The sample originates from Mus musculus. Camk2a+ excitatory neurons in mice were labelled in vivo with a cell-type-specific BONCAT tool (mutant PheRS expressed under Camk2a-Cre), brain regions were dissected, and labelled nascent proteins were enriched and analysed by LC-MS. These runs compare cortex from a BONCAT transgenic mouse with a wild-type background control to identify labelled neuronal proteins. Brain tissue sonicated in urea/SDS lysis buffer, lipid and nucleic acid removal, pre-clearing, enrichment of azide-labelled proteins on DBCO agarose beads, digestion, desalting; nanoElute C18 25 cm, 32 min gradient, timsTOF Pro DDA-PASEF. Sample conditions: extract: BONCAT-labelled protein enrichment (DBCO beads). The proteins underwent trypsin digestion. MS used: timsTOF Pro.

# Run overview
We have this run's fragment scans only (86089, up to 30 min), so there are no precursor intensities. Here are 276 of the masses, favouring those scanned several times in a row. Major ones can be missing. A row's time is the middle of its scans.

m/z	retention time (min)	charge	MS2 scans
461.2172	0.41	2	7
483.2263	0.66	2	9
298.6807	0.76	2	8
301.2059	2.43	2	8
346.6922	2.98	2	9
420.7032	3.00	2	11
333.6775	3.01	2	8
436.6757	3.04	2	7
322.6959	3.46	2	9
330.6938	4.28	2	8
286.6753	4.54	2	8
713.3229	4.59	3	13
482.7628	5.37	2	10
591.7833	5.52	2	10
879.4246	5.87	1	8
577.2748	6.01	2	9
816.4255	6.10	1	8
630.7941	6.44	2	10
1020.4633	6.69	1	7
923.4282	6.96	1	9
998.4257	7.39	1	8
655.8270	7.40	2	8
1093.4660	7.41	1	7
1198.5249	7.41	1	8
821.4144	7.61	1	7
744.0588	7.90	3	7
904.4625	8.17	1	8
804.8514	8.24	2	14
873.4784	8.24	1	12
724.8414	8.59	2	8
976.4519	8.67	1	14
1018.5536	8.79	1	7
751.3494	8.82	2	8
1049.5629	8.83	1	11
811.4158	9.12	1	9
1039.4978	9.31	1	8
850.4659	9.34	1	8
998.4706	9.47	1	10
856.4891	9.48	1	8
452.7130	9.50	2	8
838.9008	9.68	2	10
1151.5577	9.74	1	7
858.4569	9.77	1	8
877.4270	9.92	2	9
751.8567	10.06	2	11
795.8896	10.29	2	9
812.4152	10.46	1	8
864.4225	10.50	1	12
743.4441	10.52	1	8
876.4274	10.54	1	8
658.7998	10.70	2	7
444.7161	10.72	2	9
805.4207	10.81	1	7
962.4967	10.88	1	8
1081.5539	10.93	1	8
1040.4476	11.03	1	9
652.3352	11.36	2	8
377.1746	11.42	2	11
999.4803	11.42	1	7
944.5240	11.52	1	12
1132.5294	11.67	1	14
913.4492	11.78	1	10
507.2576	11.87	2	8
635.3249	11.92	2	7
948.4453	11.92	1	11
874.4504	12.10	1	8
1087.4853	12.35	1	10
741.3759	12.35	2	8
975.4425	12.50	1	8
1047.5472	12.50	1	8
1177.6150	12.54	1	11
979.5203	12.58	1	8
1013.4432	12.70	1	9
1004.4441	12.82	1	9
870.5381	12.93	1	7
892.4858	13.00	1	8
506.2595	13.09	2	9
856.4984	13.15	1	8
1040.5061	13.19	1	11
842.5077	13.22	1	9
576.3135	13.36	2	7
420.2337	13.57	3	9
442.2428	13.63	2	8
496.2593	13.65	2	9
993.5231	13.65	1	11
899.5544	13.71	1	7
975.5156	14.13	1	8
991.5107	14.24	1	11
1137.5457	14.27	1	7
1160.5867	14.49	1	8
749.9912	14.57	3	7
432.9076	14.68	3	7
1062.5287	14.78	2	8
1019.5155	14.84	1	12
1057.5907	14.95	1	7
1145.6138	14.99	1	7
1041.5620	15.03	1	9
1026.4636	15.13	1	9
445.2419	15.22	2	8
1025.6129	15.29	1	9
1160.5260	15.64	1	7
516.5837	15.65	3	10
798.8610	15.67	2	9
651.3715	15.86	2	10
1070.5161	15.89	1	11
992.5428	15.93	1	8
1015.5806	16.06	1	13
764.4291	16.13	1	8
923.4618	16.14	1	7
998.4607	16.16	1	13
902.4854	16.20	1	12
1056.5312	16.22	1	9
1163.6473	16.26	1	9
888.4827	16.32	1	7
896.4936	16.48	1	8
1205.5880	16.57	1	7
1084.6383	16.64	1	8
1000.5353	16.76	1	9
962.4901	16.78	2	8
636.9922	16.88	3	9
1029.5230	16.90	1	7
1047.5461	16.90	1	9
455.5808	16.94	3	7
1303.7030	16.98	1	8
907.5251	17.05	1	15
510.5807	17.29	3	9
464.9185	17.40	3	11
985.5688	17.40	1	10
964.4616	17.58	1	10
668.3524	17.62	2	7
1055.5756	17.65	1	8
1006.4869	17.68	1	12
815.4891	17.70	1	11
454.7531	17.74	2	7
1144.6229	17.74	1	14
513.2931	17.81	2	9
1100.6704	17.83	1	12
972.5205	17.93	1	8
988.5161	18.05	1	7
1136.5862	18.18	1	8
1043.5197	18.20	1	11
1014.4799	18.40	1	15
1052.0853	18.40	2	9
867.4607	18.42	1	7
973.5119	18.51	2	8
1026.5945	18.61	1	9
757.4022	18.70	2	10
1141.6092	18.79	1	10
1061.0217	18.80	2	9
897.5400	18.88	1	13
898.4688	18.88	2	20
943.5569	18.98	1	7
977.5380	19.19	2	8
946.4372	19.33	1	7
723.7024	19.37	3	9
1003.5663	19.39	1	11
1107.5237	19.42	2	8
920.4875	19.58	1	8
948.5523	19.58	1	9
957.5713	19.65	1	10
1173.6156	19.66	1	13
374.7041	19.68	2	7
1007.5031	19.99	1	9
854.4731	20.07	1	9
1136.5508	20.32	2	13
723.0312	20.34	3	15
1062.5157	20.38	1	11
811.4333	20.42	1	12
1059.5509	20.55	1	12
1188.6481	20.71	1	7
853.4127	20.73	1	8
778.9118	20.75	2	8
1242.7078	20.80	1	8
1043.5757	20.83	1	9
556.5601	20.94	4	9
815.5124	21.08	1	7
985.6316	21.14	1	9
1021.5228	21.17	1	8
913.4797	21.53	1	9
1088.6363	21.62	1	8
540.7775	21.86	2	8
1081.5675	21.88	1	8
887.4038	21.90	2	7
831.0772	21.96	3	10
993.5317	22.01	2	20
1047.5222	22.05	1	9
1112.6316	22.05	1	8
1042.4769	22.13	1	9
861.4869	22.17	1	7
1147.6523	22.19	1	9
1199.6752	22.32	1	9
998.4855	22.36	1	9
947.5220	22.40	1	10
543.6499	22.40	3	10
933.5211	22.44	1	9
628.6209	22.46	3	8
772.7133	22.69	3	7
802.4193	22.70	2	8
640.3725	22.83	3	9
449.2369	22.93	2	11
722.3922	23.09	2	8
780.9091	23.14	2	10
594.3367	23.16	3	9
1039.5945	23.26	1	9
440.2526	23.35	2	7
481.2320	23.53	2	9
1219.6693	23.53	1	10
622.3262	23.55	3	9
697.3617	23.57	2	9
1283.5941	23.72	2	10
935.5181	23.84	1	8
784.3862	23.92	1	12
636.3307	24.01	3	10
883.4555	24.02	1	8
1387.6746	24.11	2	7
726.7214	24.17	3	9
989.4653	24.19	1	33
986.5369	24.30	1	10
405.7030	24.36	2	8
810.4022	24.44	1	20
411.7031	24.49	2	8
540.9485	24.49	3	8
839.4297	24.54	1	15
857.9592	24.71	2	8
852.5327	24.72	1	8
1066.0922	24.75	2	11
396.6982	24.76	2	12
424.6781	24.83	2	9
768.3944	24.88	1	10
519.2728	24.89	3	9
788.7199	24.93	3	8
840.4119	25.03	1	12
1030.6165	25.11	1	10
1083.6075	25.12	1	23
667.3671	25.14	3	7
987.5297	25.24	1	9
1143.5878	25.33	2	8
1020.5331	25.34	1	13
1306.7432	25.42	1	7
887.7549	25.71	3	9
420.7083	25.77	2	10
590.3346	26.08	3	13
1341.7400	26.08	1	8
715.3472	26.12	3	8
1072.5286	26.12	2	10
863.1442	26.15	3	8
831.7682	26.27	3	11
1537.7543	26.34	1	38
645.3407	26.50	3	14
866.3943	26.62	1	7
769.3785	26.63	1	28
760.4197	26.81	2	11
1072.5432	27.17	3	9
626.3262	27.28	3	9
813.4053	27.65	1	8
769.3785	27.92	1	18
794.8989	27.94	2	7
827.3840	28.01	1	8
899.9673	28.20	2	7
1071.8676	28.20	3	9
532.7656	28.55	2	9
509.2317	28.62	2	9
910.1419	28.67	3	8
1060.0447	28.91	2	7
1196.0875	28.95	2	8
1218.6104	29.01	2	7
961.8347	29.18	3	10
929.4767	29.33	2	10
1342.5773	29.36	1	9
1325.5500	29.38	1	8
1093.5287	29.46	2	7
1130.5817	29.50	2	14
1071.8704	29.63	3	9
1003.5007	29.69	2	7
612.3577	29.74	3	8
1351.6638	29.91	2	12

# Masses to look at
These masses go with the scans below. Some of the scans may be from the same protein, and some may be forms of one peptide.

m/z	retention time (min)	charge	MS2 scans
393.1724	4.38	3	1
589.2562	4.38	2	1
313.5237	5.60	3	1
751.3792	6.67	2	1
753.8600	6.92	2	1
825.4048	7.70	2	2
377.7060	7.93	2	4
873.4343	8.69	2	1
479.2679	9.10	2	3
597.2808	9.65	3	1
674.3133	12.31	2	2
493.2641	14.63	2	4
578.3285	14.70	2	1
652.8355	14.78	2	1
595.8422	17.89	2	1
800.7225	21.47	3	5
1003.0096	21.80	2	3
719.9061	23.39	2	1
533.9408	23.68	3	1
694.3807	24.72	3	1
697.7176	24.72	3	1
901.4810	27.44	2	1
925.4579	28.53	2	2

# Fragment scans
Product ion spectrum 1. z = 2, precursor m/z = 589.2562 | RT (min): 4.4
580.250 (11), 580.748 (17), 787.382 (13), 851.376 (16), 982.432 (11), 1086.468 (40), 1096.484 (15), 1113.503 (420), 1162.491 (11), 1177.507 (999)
Fragment ions: 580.250 y6+, 580.748 precursor-NH3++, 787.382 y8-CH4SO+, 851.376 y8+, 1177.507 precursor+
Proposed peptide: GGPDDRGM(+15.99)GGSR
Confidence in the match: about even, 60%
Close rivals: another sequence or form (about even, 40%)

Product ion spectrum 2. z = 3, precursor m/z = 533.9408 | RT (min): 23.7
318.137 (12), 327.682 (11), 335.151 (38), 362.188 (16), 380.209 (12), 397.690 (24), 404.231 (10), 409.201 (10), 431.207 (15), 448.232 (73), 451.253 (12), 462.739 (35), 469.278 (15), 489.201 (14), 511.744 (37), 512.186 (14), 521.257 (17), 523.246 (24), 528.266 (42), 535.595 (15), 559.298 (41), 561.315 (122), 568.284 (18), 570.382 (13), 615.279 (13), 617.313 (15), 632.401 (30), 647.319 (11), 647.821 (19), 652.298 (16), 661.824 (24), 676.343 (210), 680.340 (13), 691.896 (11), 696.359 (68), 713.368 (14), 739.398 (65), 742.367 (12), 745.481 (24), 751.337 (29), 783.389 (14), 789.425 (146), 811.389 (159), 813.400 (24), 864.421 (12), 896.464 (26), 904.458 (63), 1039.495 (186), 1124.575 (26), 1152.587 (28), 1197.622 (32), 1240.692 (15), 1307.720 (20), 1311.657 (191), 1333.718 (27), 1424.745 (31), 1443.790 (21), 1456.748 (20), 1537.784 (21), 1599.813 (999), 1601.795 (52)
Fragment ions: 335.151 y2+, 397.690 b6-NH3++, 431.207 y3-NH3+, 448.232 y3+, 462.739 b7++, 511.744 b8-NH3++, 521.257 y8++, 528.266 precursor-NH3+++, 559.298 b4+, 561.315 y4+, 568.284 b9-NH3++, 647.319 y10-H2O++, 647.821 y10-NH3++, 676.343 y5+, 696.359 b5+, 783.389 a6+, 789.425 y6+, 811.389 b6+, 904.458 y7+, 1039.495 b8+, 1152.587 b9+, 1197.622 y9+, 1311.657 y10+, 1424.745 y11+, 1599.813 precursor+
Proposed peptide: (+27.99)-FLNRHDLDLIC(+57.02)R
Confidence in the match: highly likely, 90%

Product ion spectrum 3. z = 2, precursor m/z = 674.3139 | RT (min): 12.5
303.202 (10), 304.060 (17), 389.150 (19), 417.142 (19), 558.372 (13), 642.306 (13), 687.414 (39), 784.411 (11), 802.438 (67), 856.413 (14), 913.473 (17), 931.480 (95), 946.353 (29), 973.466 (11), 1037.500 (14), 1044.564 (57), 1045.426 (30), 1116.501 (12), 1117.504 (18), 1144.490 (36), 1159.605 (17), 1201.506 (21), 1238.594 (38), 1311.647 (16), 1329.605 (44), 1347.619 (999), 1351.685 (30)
Fragment ions: 303.202 y3+, 304.060 b2+, 389.150 a3+, 417.142 b3+, 558.372 y5+, 687.414 y6+, 802.438 y7+, 913.473 y8-H2O+, 931.480 y8+, 946.353 b7+, 1044.564 y9+, 1045.426 b8+, 1116.501 a9+, 1144.490 b9+, 1201.506 b10+, 1347.619 precursor+
Proposed peptide: (+27.99)-C(+57.02)DLEDERVVGK
Confidence in the match: highly likely, 90%

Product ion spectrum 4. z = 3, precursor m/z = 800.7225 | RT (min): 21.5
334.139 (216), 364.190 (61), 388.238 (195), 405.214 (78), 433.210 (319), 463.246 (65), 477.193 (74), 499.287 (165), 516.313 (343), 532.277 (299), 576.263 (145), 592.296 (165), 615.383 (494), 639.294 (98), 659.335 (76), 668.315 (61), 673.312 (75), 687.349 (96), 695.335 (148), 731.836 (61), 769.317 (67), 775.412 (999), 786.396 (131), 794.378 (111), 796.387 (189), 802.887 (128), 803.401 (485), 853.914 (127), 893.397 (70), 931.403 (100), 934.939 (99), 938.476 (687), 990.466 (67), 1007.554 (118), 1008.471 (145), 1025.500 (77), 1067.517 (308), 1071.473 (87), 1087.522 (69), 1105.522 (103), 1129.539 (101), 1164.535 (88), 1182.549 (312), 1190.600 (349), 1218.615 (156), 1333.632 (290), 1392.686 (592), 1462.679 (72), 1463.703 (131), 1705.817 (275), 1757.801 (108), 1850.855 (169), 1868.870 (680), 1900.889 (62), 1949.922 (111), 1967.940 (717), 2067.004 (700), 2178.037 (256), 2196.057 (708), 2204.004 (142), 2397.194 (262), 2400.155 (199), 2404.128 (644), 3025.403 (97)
Fragment ions: -
Proposed peptide: no reliable match

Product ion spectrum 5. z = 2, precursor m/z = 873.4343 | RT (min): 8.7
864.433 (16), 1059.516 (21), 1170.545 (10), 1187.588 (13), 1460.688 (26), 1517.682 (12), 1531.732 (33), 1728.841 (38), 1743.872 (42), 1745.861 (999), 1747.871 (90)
Fragment ions: 864.433 precursor-H2O++, 1059.516 y10+, 1170.545 y11-NH3+, 1187.588 y11+, 1460.688 y13+, 1531.732 y14+, 1745.861 precursor+
Proposed peptide: LTAC(+57.02)LQGQQGAEADKR
Confidence in the match: highly likely, 90%

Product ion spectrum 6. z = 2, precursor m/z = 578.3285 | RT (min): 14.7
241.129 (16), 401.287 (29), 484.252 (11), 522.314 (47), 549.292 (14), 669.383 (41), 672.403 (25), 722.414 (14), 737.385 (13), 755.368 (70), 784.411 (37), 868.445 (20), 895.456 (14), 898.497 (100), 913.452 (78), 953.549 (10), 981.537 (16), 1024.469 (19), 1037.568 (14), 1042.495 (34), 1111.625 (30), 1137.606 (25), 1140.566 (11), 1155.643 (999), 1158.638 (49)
Fragment ions: 241.129 b2-NH3+, 401.287 y3+, 484.252 b4+, 672.403 y6+, 755.368 b7+, 868.445 b8+, 898.497 y8+, 981.537 b9+, 1037.568 y9-NH3+, 1155.643 precursor+
Proposed peptide: TRPEVGDLLR
Confidence in the match: almost certain, 99%

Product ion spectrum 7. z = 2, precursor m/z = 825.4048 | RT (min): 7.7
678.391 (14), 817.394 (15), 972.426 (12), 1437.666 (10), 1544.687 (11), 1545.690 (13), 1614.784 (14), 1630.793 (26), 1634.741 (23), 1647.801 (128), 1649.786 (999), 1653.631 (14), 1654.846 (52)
Fragment ions: 678.391 b6+, 972.426 y9+, 1437.666 y13+
Proposed peptide: VLVTHQTGPDEDNPK
Confidence in the match: about even, 60%
Close rivals: another sequence or form (about even, 40%)

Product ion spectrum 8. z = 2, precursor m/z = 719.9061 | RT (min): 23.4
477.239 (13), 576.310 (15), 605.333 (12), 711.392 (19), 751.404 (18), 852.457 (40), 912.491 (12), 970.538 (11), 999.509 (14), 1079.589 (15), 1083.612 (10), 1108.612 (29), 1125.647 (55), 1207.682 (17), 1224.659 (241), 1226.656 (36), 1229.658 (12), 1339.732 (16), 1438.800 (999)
Fragment ions: 711.392 precursor-NH3++, 751.404 y6+, 852.457 y7+, 1079.589 y9+, 1226.656 y10+, 1339.732 y11+, 1438.800 precursor+
Proposed peptide: VLFNITFDSVKR
Confidence in the match: highly likely, 90%

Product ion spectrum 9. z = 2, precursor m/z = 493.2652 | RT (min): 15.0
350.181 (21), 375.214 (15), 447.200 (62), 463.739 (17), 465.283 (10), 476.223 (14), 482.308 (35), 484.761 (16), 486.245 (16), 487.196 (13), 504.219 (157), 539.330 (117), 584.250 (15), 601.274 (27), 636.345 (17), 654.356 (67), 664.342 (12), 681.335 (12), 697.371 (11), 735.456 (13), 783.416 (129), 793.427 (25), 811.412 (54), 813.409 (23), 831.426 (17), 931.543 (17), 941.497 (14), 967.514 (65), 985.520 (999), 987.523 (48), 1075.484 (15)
Fragment ions: 447.200 b3+, 465.283 y4-NH3+, 476.223 a4+, 482.308 y4+, 487.196 b4-NH3+, 504.219 b4+, 539.330 y5+, 584.250 b5-NH3+, 601.274 b5+, 636.345 y6-H2O+, 654.356 y6+, 783.416 a7+, 793.427 y7-NH3+, 811.412 b7+, 985.520 precursor+
Proposed peptide: (+27.99)-FRDGPPLR
Confidence in the match: more likely than not, 80%
Close rivals: another sequence or form (less likely, 20%)

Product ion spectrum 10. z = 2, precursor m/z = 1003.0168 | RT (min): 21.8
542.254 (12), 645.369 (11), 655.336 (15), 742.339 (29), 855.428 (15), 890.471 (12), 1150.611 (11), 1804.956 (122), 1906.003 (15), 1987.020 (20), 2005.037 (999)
Fragment ions: 645.369 y6+, 742.339 b9+, 855.428 b10+, 890.471 y9+, 1804.956 y19+, 1906.003 y20+, 2005.037 precursor+
Proposed peptide: (+42.01)-GTPGTSAGALFLSSASAPSRK
Confidence in the match: highly likely, 90%

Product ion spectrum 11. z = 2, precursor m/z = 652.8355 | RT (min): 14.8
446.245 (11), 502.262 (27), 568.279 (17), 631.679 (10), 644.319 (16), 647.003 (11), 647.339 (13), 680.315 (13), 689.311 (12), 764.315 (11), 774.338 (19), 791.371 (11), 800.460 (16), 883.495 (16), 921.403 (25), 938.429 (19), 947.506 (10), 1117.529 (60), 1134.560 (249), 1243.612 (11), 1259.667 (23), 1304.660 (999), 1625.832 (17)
Fragment ions: 446.245 y3+, 644.319 precursor-NH3++, 689.311 int PVFTED, 774.338 y6-NH3+, 791.371 y6+, 921.403 y7-NH3+, 938.429 y7+, 1117.529 y9-NH3+, 1134.560 y9+, 1304.660 precursor+
Proposed peptide: GIPVFTEDRDR
Confidence in the match: highly likely, 90%

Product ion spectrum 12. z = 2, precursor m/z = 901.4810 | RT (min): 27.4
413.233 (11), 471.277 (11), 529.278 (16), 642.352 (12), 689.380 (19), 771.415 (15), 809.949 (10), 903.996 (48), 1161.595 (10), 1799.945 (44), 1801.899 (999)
Fragment ions: 689.380 y6+, 1161.595 y10+
Proposed peptide: ADIDLLTEEIGKLEDK
Confidence in the match: about even, 60%
Close rivals: another sequence or form (about even, 40%)

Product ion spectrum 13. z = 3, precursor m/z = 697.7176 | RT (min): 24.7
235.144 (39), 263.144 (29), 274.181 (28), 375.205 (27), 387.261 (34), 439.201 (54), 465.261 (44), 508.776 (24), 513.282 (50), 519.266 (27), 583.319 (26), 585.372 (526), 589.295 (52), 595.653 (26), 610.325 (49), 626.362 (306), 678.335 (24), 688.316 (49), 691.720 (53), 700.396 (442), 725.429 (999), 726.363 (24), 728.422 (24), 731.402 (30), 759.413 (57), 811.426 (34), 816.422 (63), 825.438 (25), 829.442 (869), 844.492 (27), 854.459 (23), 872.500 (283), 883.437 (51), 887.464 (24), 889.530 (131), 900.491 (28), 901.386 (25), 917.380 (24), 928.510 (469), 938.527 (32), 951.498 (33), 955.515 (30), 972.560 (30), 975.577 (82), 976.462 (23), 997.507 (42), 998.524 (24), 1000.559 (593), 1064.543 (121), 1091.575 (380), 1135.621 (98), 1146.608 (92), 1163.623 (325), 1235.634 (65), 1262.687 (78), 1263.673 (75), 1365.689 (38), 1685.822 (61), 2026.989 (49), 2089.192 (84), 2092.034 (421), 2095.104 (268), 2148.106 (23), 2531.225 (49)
Fragment ions: 375.205 int VFQ, 439.201 int FQY, 513.282 b4+, 585.372 y5+, 610.325 y10++, 626.362 b5+, 700.396 y6+, 725.429 b6+, 811.426 y7-H2O+, 829.442 y7+, 872.500 b7+, 928.510 y8+, 972.560 a8+, 1000.559 b8+, 1091.575 y9+, 1135.621 a9+, 1163.623 b9+, 1262.687 b10+
Proposed peptide: IRQDLVFQYVEDPTIVR
Confidence in the match: almost certain, 99%

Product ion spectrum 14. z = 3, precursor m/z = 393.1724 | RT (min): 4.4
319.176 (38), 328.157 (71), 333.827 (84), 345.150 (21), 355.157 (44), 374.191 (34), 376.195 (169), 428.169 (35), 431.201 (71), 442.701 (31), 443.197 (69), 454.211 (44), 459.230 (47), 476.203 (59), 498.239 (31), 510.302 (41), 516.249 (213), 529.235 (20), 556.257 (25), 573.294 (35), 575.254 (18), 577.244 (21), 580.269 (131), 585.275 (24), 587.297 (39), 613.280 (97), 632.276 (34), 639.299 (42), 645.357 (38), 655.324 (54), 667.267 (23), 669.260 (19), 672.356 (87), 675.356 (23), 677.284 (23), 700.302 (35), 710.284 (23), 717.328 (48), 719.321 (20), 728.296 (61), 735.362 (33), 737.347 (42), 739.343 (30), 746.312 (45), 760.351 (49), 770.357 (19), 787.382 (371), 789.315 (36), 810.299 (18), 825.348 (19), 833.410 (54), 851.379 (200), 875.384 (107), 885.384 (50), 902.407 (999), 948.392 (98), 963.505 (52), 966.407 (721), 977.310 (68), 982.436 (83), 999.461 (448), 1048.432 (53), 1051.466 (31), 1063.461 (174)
Fragment ions: 319.176 y3+, 355.157 y10+++, 376.195 y4+, 459.230 y5-CH4SO+, 672.356 y7-CH4SO+, 719.321 y7-NH3+, 787.382 y8-CH4SO+, 851.379 y8+, 902.407 y9-CH4SO+, 948.392 y9-H2O+, 966.407 y9+, 999.461 y10-CH4SO+, 1063.461 y10+
Proposed peptide: GGPDDRGM(+15.99)GGSR
Confidence in the match: highly likely, 90%

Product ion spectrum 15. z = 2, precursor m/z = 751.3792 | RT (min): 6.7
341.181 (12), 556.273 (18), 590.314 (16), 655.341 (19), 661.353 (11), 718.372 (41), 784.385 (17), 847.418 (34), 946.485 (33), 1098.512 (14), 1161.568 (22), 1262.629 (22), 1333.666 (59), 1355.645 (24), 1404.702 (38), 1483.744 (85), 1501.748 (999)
Fragment ions: 341.181 b4+, 556.273 b6+, 590.314 y5+, 655.341 b7+, 661.353 y6+, 718.372 y7+, 784.385 b8+, 847.418 y8+, 946.485 y9+, 1098.512 b12+, 1161.568 y11+, 1262.629 y12+, 1333.666 y13+, 1355.645 b14+, 1404.702 y14+, 1501.748 precursor+
Proposed peptide: PAATSQVEGAGEKEK
Confidence in the match: almost certain, 99%

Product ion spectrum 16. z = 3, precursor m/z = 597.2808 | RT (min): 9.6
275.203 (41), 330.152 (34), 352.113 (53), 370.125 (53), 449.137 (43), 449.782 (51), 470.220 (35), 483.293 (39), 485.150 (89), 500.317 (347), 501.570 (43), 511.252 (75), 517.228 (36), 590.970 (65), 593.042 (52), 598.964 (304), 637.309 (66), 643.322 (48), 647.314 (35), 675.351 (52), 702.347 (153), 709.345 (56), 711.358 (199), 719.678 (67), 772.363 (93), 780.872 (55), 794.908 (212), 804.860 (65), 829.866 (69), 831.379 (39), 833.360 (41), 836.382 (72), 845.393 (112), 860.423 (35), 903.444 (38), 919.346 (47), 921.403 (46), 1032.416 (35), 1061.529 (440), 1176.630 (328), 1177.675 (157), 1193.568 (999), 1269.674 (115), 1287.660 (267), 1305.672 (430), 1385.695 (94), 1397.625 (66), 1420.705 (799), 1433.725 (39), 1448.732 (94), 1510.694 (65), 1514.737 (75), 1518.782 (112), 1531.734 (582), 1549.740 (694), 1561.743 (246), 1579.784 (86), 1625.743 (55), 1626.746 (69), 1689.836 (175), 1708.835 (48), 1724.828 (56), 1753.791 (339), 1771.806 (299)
Fragment ions: 275.203 y2+, 352.113 b3-H2O+, 370.125 b3+, 483.293 y4-NH3+, 485.150 b4+, 500.317 y4+, 702.347 y11-NH3++, 831.379 y13-NH3++, 1176.630 y9+, 1287.660 y10-H2O+, 1305.672 y10+, 1420.705 y11+, 1531.734 y12-H2O+, 1549.740 y12+
Proposed peptide: (-17.03)-QEEDEDYRELPQKK
Confidence in the match: almost certain, 99%

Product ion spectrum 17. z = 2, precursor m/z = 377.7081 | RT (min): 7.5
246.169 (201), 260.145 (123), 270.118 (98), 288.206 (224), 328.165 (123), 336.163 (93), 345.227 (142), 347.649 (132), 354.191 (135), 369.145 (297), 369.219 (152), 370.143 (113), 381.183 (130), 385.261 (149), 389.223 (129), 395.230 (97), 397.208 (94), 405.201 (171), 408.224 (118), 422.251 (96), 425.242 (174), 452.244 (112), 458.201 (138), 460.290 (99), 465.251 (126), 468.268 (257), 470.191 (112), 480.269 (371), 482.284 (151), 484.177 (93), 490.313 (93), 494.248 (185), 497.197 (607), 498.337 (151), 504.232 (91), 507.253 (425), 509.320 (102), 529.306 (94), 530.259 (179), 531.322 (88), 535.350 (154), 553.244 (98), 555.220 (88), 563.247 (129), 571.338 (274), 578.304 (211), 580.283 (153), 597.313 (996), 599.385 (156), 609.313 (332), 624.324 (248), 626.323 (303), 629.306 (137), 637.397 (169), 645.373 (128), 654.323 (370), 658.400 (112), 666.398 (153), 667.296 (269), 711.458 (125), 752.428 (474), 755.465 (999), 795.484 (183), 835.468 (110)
Fragment ions: -
Proposed peptide: none found

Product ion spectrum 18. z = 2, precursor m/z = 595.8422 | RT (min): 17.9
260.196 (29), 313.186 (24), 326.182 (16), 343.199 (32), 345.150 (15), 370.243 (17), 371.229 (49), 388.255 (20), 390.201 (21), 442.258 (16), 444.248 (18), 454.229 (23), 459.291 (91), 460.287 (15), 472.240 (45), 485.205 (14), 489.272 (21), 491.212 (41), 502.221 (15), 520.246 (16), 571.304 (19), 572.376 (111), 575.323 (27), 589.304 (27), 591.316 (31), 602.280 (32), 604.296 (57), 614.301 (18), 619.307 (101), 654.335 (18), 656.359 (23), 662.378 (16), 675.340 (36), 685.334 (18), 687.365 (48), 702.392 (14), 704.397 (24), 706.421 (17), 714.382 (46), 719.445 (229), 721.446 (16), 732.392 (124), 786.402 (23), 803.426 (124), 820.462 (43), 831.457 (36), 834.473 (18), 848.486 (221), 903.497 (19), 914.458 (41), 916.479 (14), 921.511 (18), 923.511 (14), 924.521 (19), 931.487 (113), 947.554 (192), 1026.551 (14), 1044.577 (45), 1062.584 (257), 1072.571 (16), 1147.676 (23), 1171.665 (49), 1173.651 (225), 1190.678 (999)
Fragment ions: 260.196 y2+, 313.186 int LAQ, 343.199 b3+, 370.243 y3-H2O+, 371.229 y3-NH3+, 388.255 y3+, 390.201 int EFL, 444.248 a4+, 454.229 b4-H2O+, 459.291 y4+, 472.240 b4+, 489.272 int VEFL, 491.212 int DVEF, 572.376 y5+, 591.316 a5+, 602.280 b5-NH3+, 619.307 b5+, 704.397 a6+, 714.382 b6-H2O+, 719.445 y6+, 732.392 b6+, 786.402 b7-NH3+, 803.426 b7+, 831.457 y7-NH3+, 848.486 y7+, 903.497 a8+, 914.458 b8-NH3+, 931.487 b8+, 947.554 y8+, 1026.551 b9-H2O+, 1044.577 b9+, 1062.584 y9+, 1190.678 precursor+
Proposed peptide: KDVEFLAQLK
Confidence in the match: almost certain, 99%

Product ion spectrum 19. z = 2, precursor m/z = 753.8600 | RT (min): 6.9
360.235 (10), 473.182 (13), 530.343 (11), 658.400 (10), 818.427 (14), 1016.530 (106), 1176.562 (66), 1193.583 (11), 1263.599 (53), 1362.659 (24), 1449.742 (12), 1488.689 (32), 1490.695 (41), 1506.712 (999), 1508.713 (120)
Fragment ions: 360.235 y3+, 473.182 b5-H2O+, 530.343 y5+, 658.400 y6+, 818.427 y7+, 1016.530 y9+, 1176.562 y10+, 1263.599 y11+, 1362.659 y12+, 1506.712 precursor+
Proposed peptide: GSVSC(+57.02)PTC(+57.02)QAVGRK
Confidence in the match: almost certain, 99%

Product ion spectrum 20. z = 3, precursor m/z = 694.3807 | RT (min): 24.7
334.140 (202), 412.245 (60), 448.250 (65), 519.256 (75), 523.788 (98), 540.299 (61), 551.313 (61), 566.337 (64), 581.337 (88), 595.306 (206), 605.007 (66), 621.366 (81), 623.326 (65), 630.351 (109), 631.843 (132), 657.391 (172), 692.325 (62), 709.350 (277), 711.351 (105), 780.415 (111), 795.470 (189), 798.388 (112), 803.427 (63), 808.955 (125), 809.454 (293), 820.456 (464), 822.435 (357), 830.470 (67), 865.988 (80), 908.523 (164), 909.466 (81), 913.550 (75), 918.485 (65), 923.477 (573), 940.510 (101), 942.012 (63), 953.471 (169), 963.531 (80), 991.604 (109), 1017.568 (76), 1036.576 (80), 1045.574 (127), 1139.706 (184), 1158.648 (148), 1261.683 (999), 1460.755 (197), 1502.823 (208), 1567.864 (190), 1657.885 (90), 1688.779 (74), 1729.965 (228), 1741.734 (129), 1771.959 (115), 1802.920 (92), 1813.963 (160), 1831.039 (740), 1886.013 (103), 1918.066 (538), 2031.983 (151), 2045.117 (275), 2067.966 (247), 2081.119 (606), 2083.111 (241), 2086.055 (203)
Fragment ions: 334.140 b3-H2O+, 595.306 y5+, 630.351 b11++, 692.325 y6-NH3+, 709.350 y6+, 803.427 b7-NH3+, 808.955 y14++, 820.456 b7+, 822.435 y7+, 909.466 b16-H2O++, 918.485 b16++, 923.477 y8+, 1017.568 a9+, 1036.576 y9+, 1045.574 b9+, 1158.648 b10+, 1261.683 y11+, 1729.965 y15+, 1831.039 y16+, 1918.066 y17+, 2081.119 precursor+
Proposed peptide: YSTINKIPQLTLNFSDVK
Confidence in the match: almost certain, 99%

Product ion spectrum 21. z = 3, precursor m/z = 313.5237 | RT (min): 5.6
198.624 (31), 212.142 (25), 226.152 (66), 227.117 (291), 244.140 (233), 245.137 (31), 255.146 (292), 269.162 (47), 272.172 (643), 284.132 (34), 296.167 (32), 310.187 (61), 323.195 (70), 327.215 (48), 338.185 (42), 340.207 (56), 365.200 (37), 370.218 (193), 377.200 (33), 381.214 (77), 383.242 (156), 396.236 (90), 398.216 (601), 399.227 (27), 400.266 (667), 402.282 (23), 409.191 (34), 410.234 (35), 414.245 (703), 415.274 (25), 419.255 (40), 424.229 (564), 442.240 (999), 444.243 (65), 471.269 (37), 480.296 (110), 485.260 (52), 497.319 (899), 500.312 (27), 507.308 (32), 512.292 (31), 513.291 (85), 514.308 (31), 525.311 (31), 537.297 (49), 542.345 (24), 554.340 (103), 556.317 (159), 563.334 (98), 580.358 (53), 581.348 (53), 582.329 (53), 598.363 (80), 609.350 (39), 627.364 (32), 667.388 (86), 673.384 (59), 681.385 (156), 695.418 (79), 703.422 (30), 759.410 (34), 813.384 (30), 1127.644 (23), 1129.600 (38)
Fragment ions: 244.140 b2+, 255.146 y2-NH3+, 272.172 y2+, 383.242 y3-NH3+, 400.266 y3+, 414.245 a4+, 424.229 b4-H2O+, 442.240 b4+, 480.296 y4-NH3+, 497.319 y4+, 580.358 y5-H2O+, 598.363 y5+, 667.388 b6+, 695.418 y6+
Proposed peptide: SRPTPKPR
Confidence in the match: almost certain, 99%

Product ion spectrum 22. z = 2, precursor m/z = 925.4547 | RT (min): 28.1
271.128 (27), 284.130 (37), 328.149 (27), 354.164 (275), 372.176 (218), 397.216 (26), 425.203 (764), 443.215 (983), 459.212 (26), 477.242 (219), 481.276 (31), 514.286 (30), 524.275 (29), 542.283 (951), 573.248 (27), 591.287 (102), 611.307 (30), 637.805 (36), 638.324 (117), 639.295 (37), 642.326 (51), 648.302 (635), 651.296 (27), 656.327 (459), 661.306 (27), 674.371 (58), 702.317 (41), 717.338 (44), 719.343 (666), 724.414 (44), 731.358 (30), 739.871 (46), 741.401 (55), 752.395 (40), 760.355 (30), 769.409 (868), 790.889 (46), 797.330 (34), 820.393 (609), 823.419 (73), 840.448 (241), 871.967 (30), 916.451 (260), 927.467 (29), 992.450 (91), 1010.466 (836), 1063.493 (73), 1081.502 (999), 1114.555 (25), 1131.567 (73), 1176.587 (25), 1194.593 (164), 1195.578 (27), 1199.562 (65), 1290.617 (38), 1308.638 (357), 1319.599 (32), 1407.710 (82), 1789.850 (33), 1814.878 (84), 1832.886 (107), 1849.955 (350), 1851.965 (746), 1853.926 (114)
Fragment ions: -
Proposed peptide: not identified

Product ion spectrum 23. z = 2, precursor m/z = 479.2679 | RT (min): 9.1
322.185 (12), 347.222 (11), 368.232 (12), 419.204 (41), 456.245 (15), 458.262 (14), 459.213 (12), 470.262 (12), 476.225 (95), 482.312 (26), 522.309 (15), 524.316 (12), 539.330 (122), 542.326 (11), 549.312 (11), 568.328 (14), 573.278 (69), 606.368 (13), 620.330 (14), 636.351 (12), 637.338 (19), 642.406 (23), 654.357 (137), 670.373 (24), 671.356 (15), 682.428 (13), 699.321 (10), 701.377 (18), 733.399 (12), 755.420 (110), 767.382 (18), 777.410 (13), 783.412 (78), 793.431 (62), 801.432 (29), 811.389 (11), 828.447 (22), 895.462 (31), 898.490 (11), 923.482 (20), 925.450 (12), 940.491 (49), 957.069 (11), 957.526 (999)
Fragment ions: 368.232 y3-NH3+, 419.204 b3+, 470.262 precursor-H2O++, 476.225 b4+, 482.312 y4+, 522.309 y5-NH3+, 539.330 y5+, 573.278 b5+, 636.351 y6-H2O+, 654.357 y6+, 755.420 a7+, 783.412 b7+, 793.431 y7-NH3+, 957.526 precursor+
Proposed peptide: FRDGPPLR
Confidence in the match: almost certain, 99%

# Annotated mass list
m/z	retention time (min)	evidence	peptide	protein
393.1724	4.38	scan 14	GGPDDRGM(+15.99)GGSR	Eif4h
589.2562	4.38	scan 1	GGPDDRGM(+15.99)GGSR (uncertain)	Eif4h, if the peptide is right
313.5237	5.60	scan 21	SRPTPKPR	Arhgap44
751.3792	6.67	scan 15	PAATSQVEGAGEKEK	Znf512
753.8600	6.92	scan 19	GSVSC(+57.02)PTC(+57.02)QAVGRK	Znf512
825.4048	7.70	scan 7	VLVTHQTGPDEDNPK (uncertain)	Plxna4, if the peptide is right
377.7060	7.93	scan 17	unknown	-
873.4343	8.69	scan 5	LTAC(+57.02)LQGQQGAEADKR	Arhgap44
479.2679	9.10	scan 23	FRDGPPLR	Eif4h
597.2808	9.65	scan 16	(-17.03)-QEEDEDYRELPQKK	Znf512
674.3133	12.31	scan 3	(+27.99)-C(+57.02)DLEDERVVGK	Rap1b (or a close relative)
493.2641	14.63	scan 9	(+27.99)-FRDGPPLR (uncertain)	Eif4h, if the peptide is right
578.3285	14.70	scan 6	TRPEVGDLLR	Ric8a
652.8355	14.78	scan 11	GIPVFTEDRDR	Plxna4
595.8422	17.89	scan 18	KDVEFLAQLK	Pip4k2a
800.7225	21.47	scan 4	unknown	-
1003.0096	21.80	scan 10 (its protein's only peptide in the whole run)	(+42.01)-GTPGTSAGALFLSSASAPSRK	Ess2 (rests on one peptide)
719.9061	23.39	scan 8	VLFNITFDSVKR	Ric8a
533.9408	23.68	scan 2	(+27.99)-FLNRHDLDLIC(+57.02)R	Ppp1cb
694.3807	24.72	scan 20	YSTINKIPQLTLNFSDVK	Kcnh7
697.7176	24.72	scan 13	IRQDLVFQYVEDPTIVR	Plxna4
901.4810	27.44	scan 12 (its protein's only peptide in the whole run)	ADIDLLTEEIGKLEDK (uncertain)	Snx7, if the peptide is right (rests on one peptide)
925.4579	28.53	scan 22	unknown	-

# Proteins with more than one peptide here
- Scans 5 and 21: 2 peptides of Rho GTPase-activating protein 44 (Arhgap44, Q5SSM3). These scans cover residues 50-65 and 722-729 of its 814 residues.
- Scans 6 and 8: 2 peptides of Chaperone Ric-8A (Ric8a, Q3TIR3). These scans cover residues 226-237 and 364-373 of its 530 residues.
- Scans 11 and 13: 2 peptides of Plexin-A4 (Plxna4, Q80UG2). These scans cover residues 420-430 and 1027-1043 of its 1893 residues. Scan 7 may belong here too.
- Scans 14 and 23: 2 peptides of Eukaryotic translation initiation factor 4H (Eif4h, Q9WUK2). These scans cover residues 131-142 and 184-191 of its 248 residues. Scans 1 and 9 may belong here too.
- Scans 15, 16 and 19: 3 peptides of Zinc finger protein 512 (Znf512, Q69Z99). These scans cover residues 85-99, 110-123 and 170-183 of its 562 residues.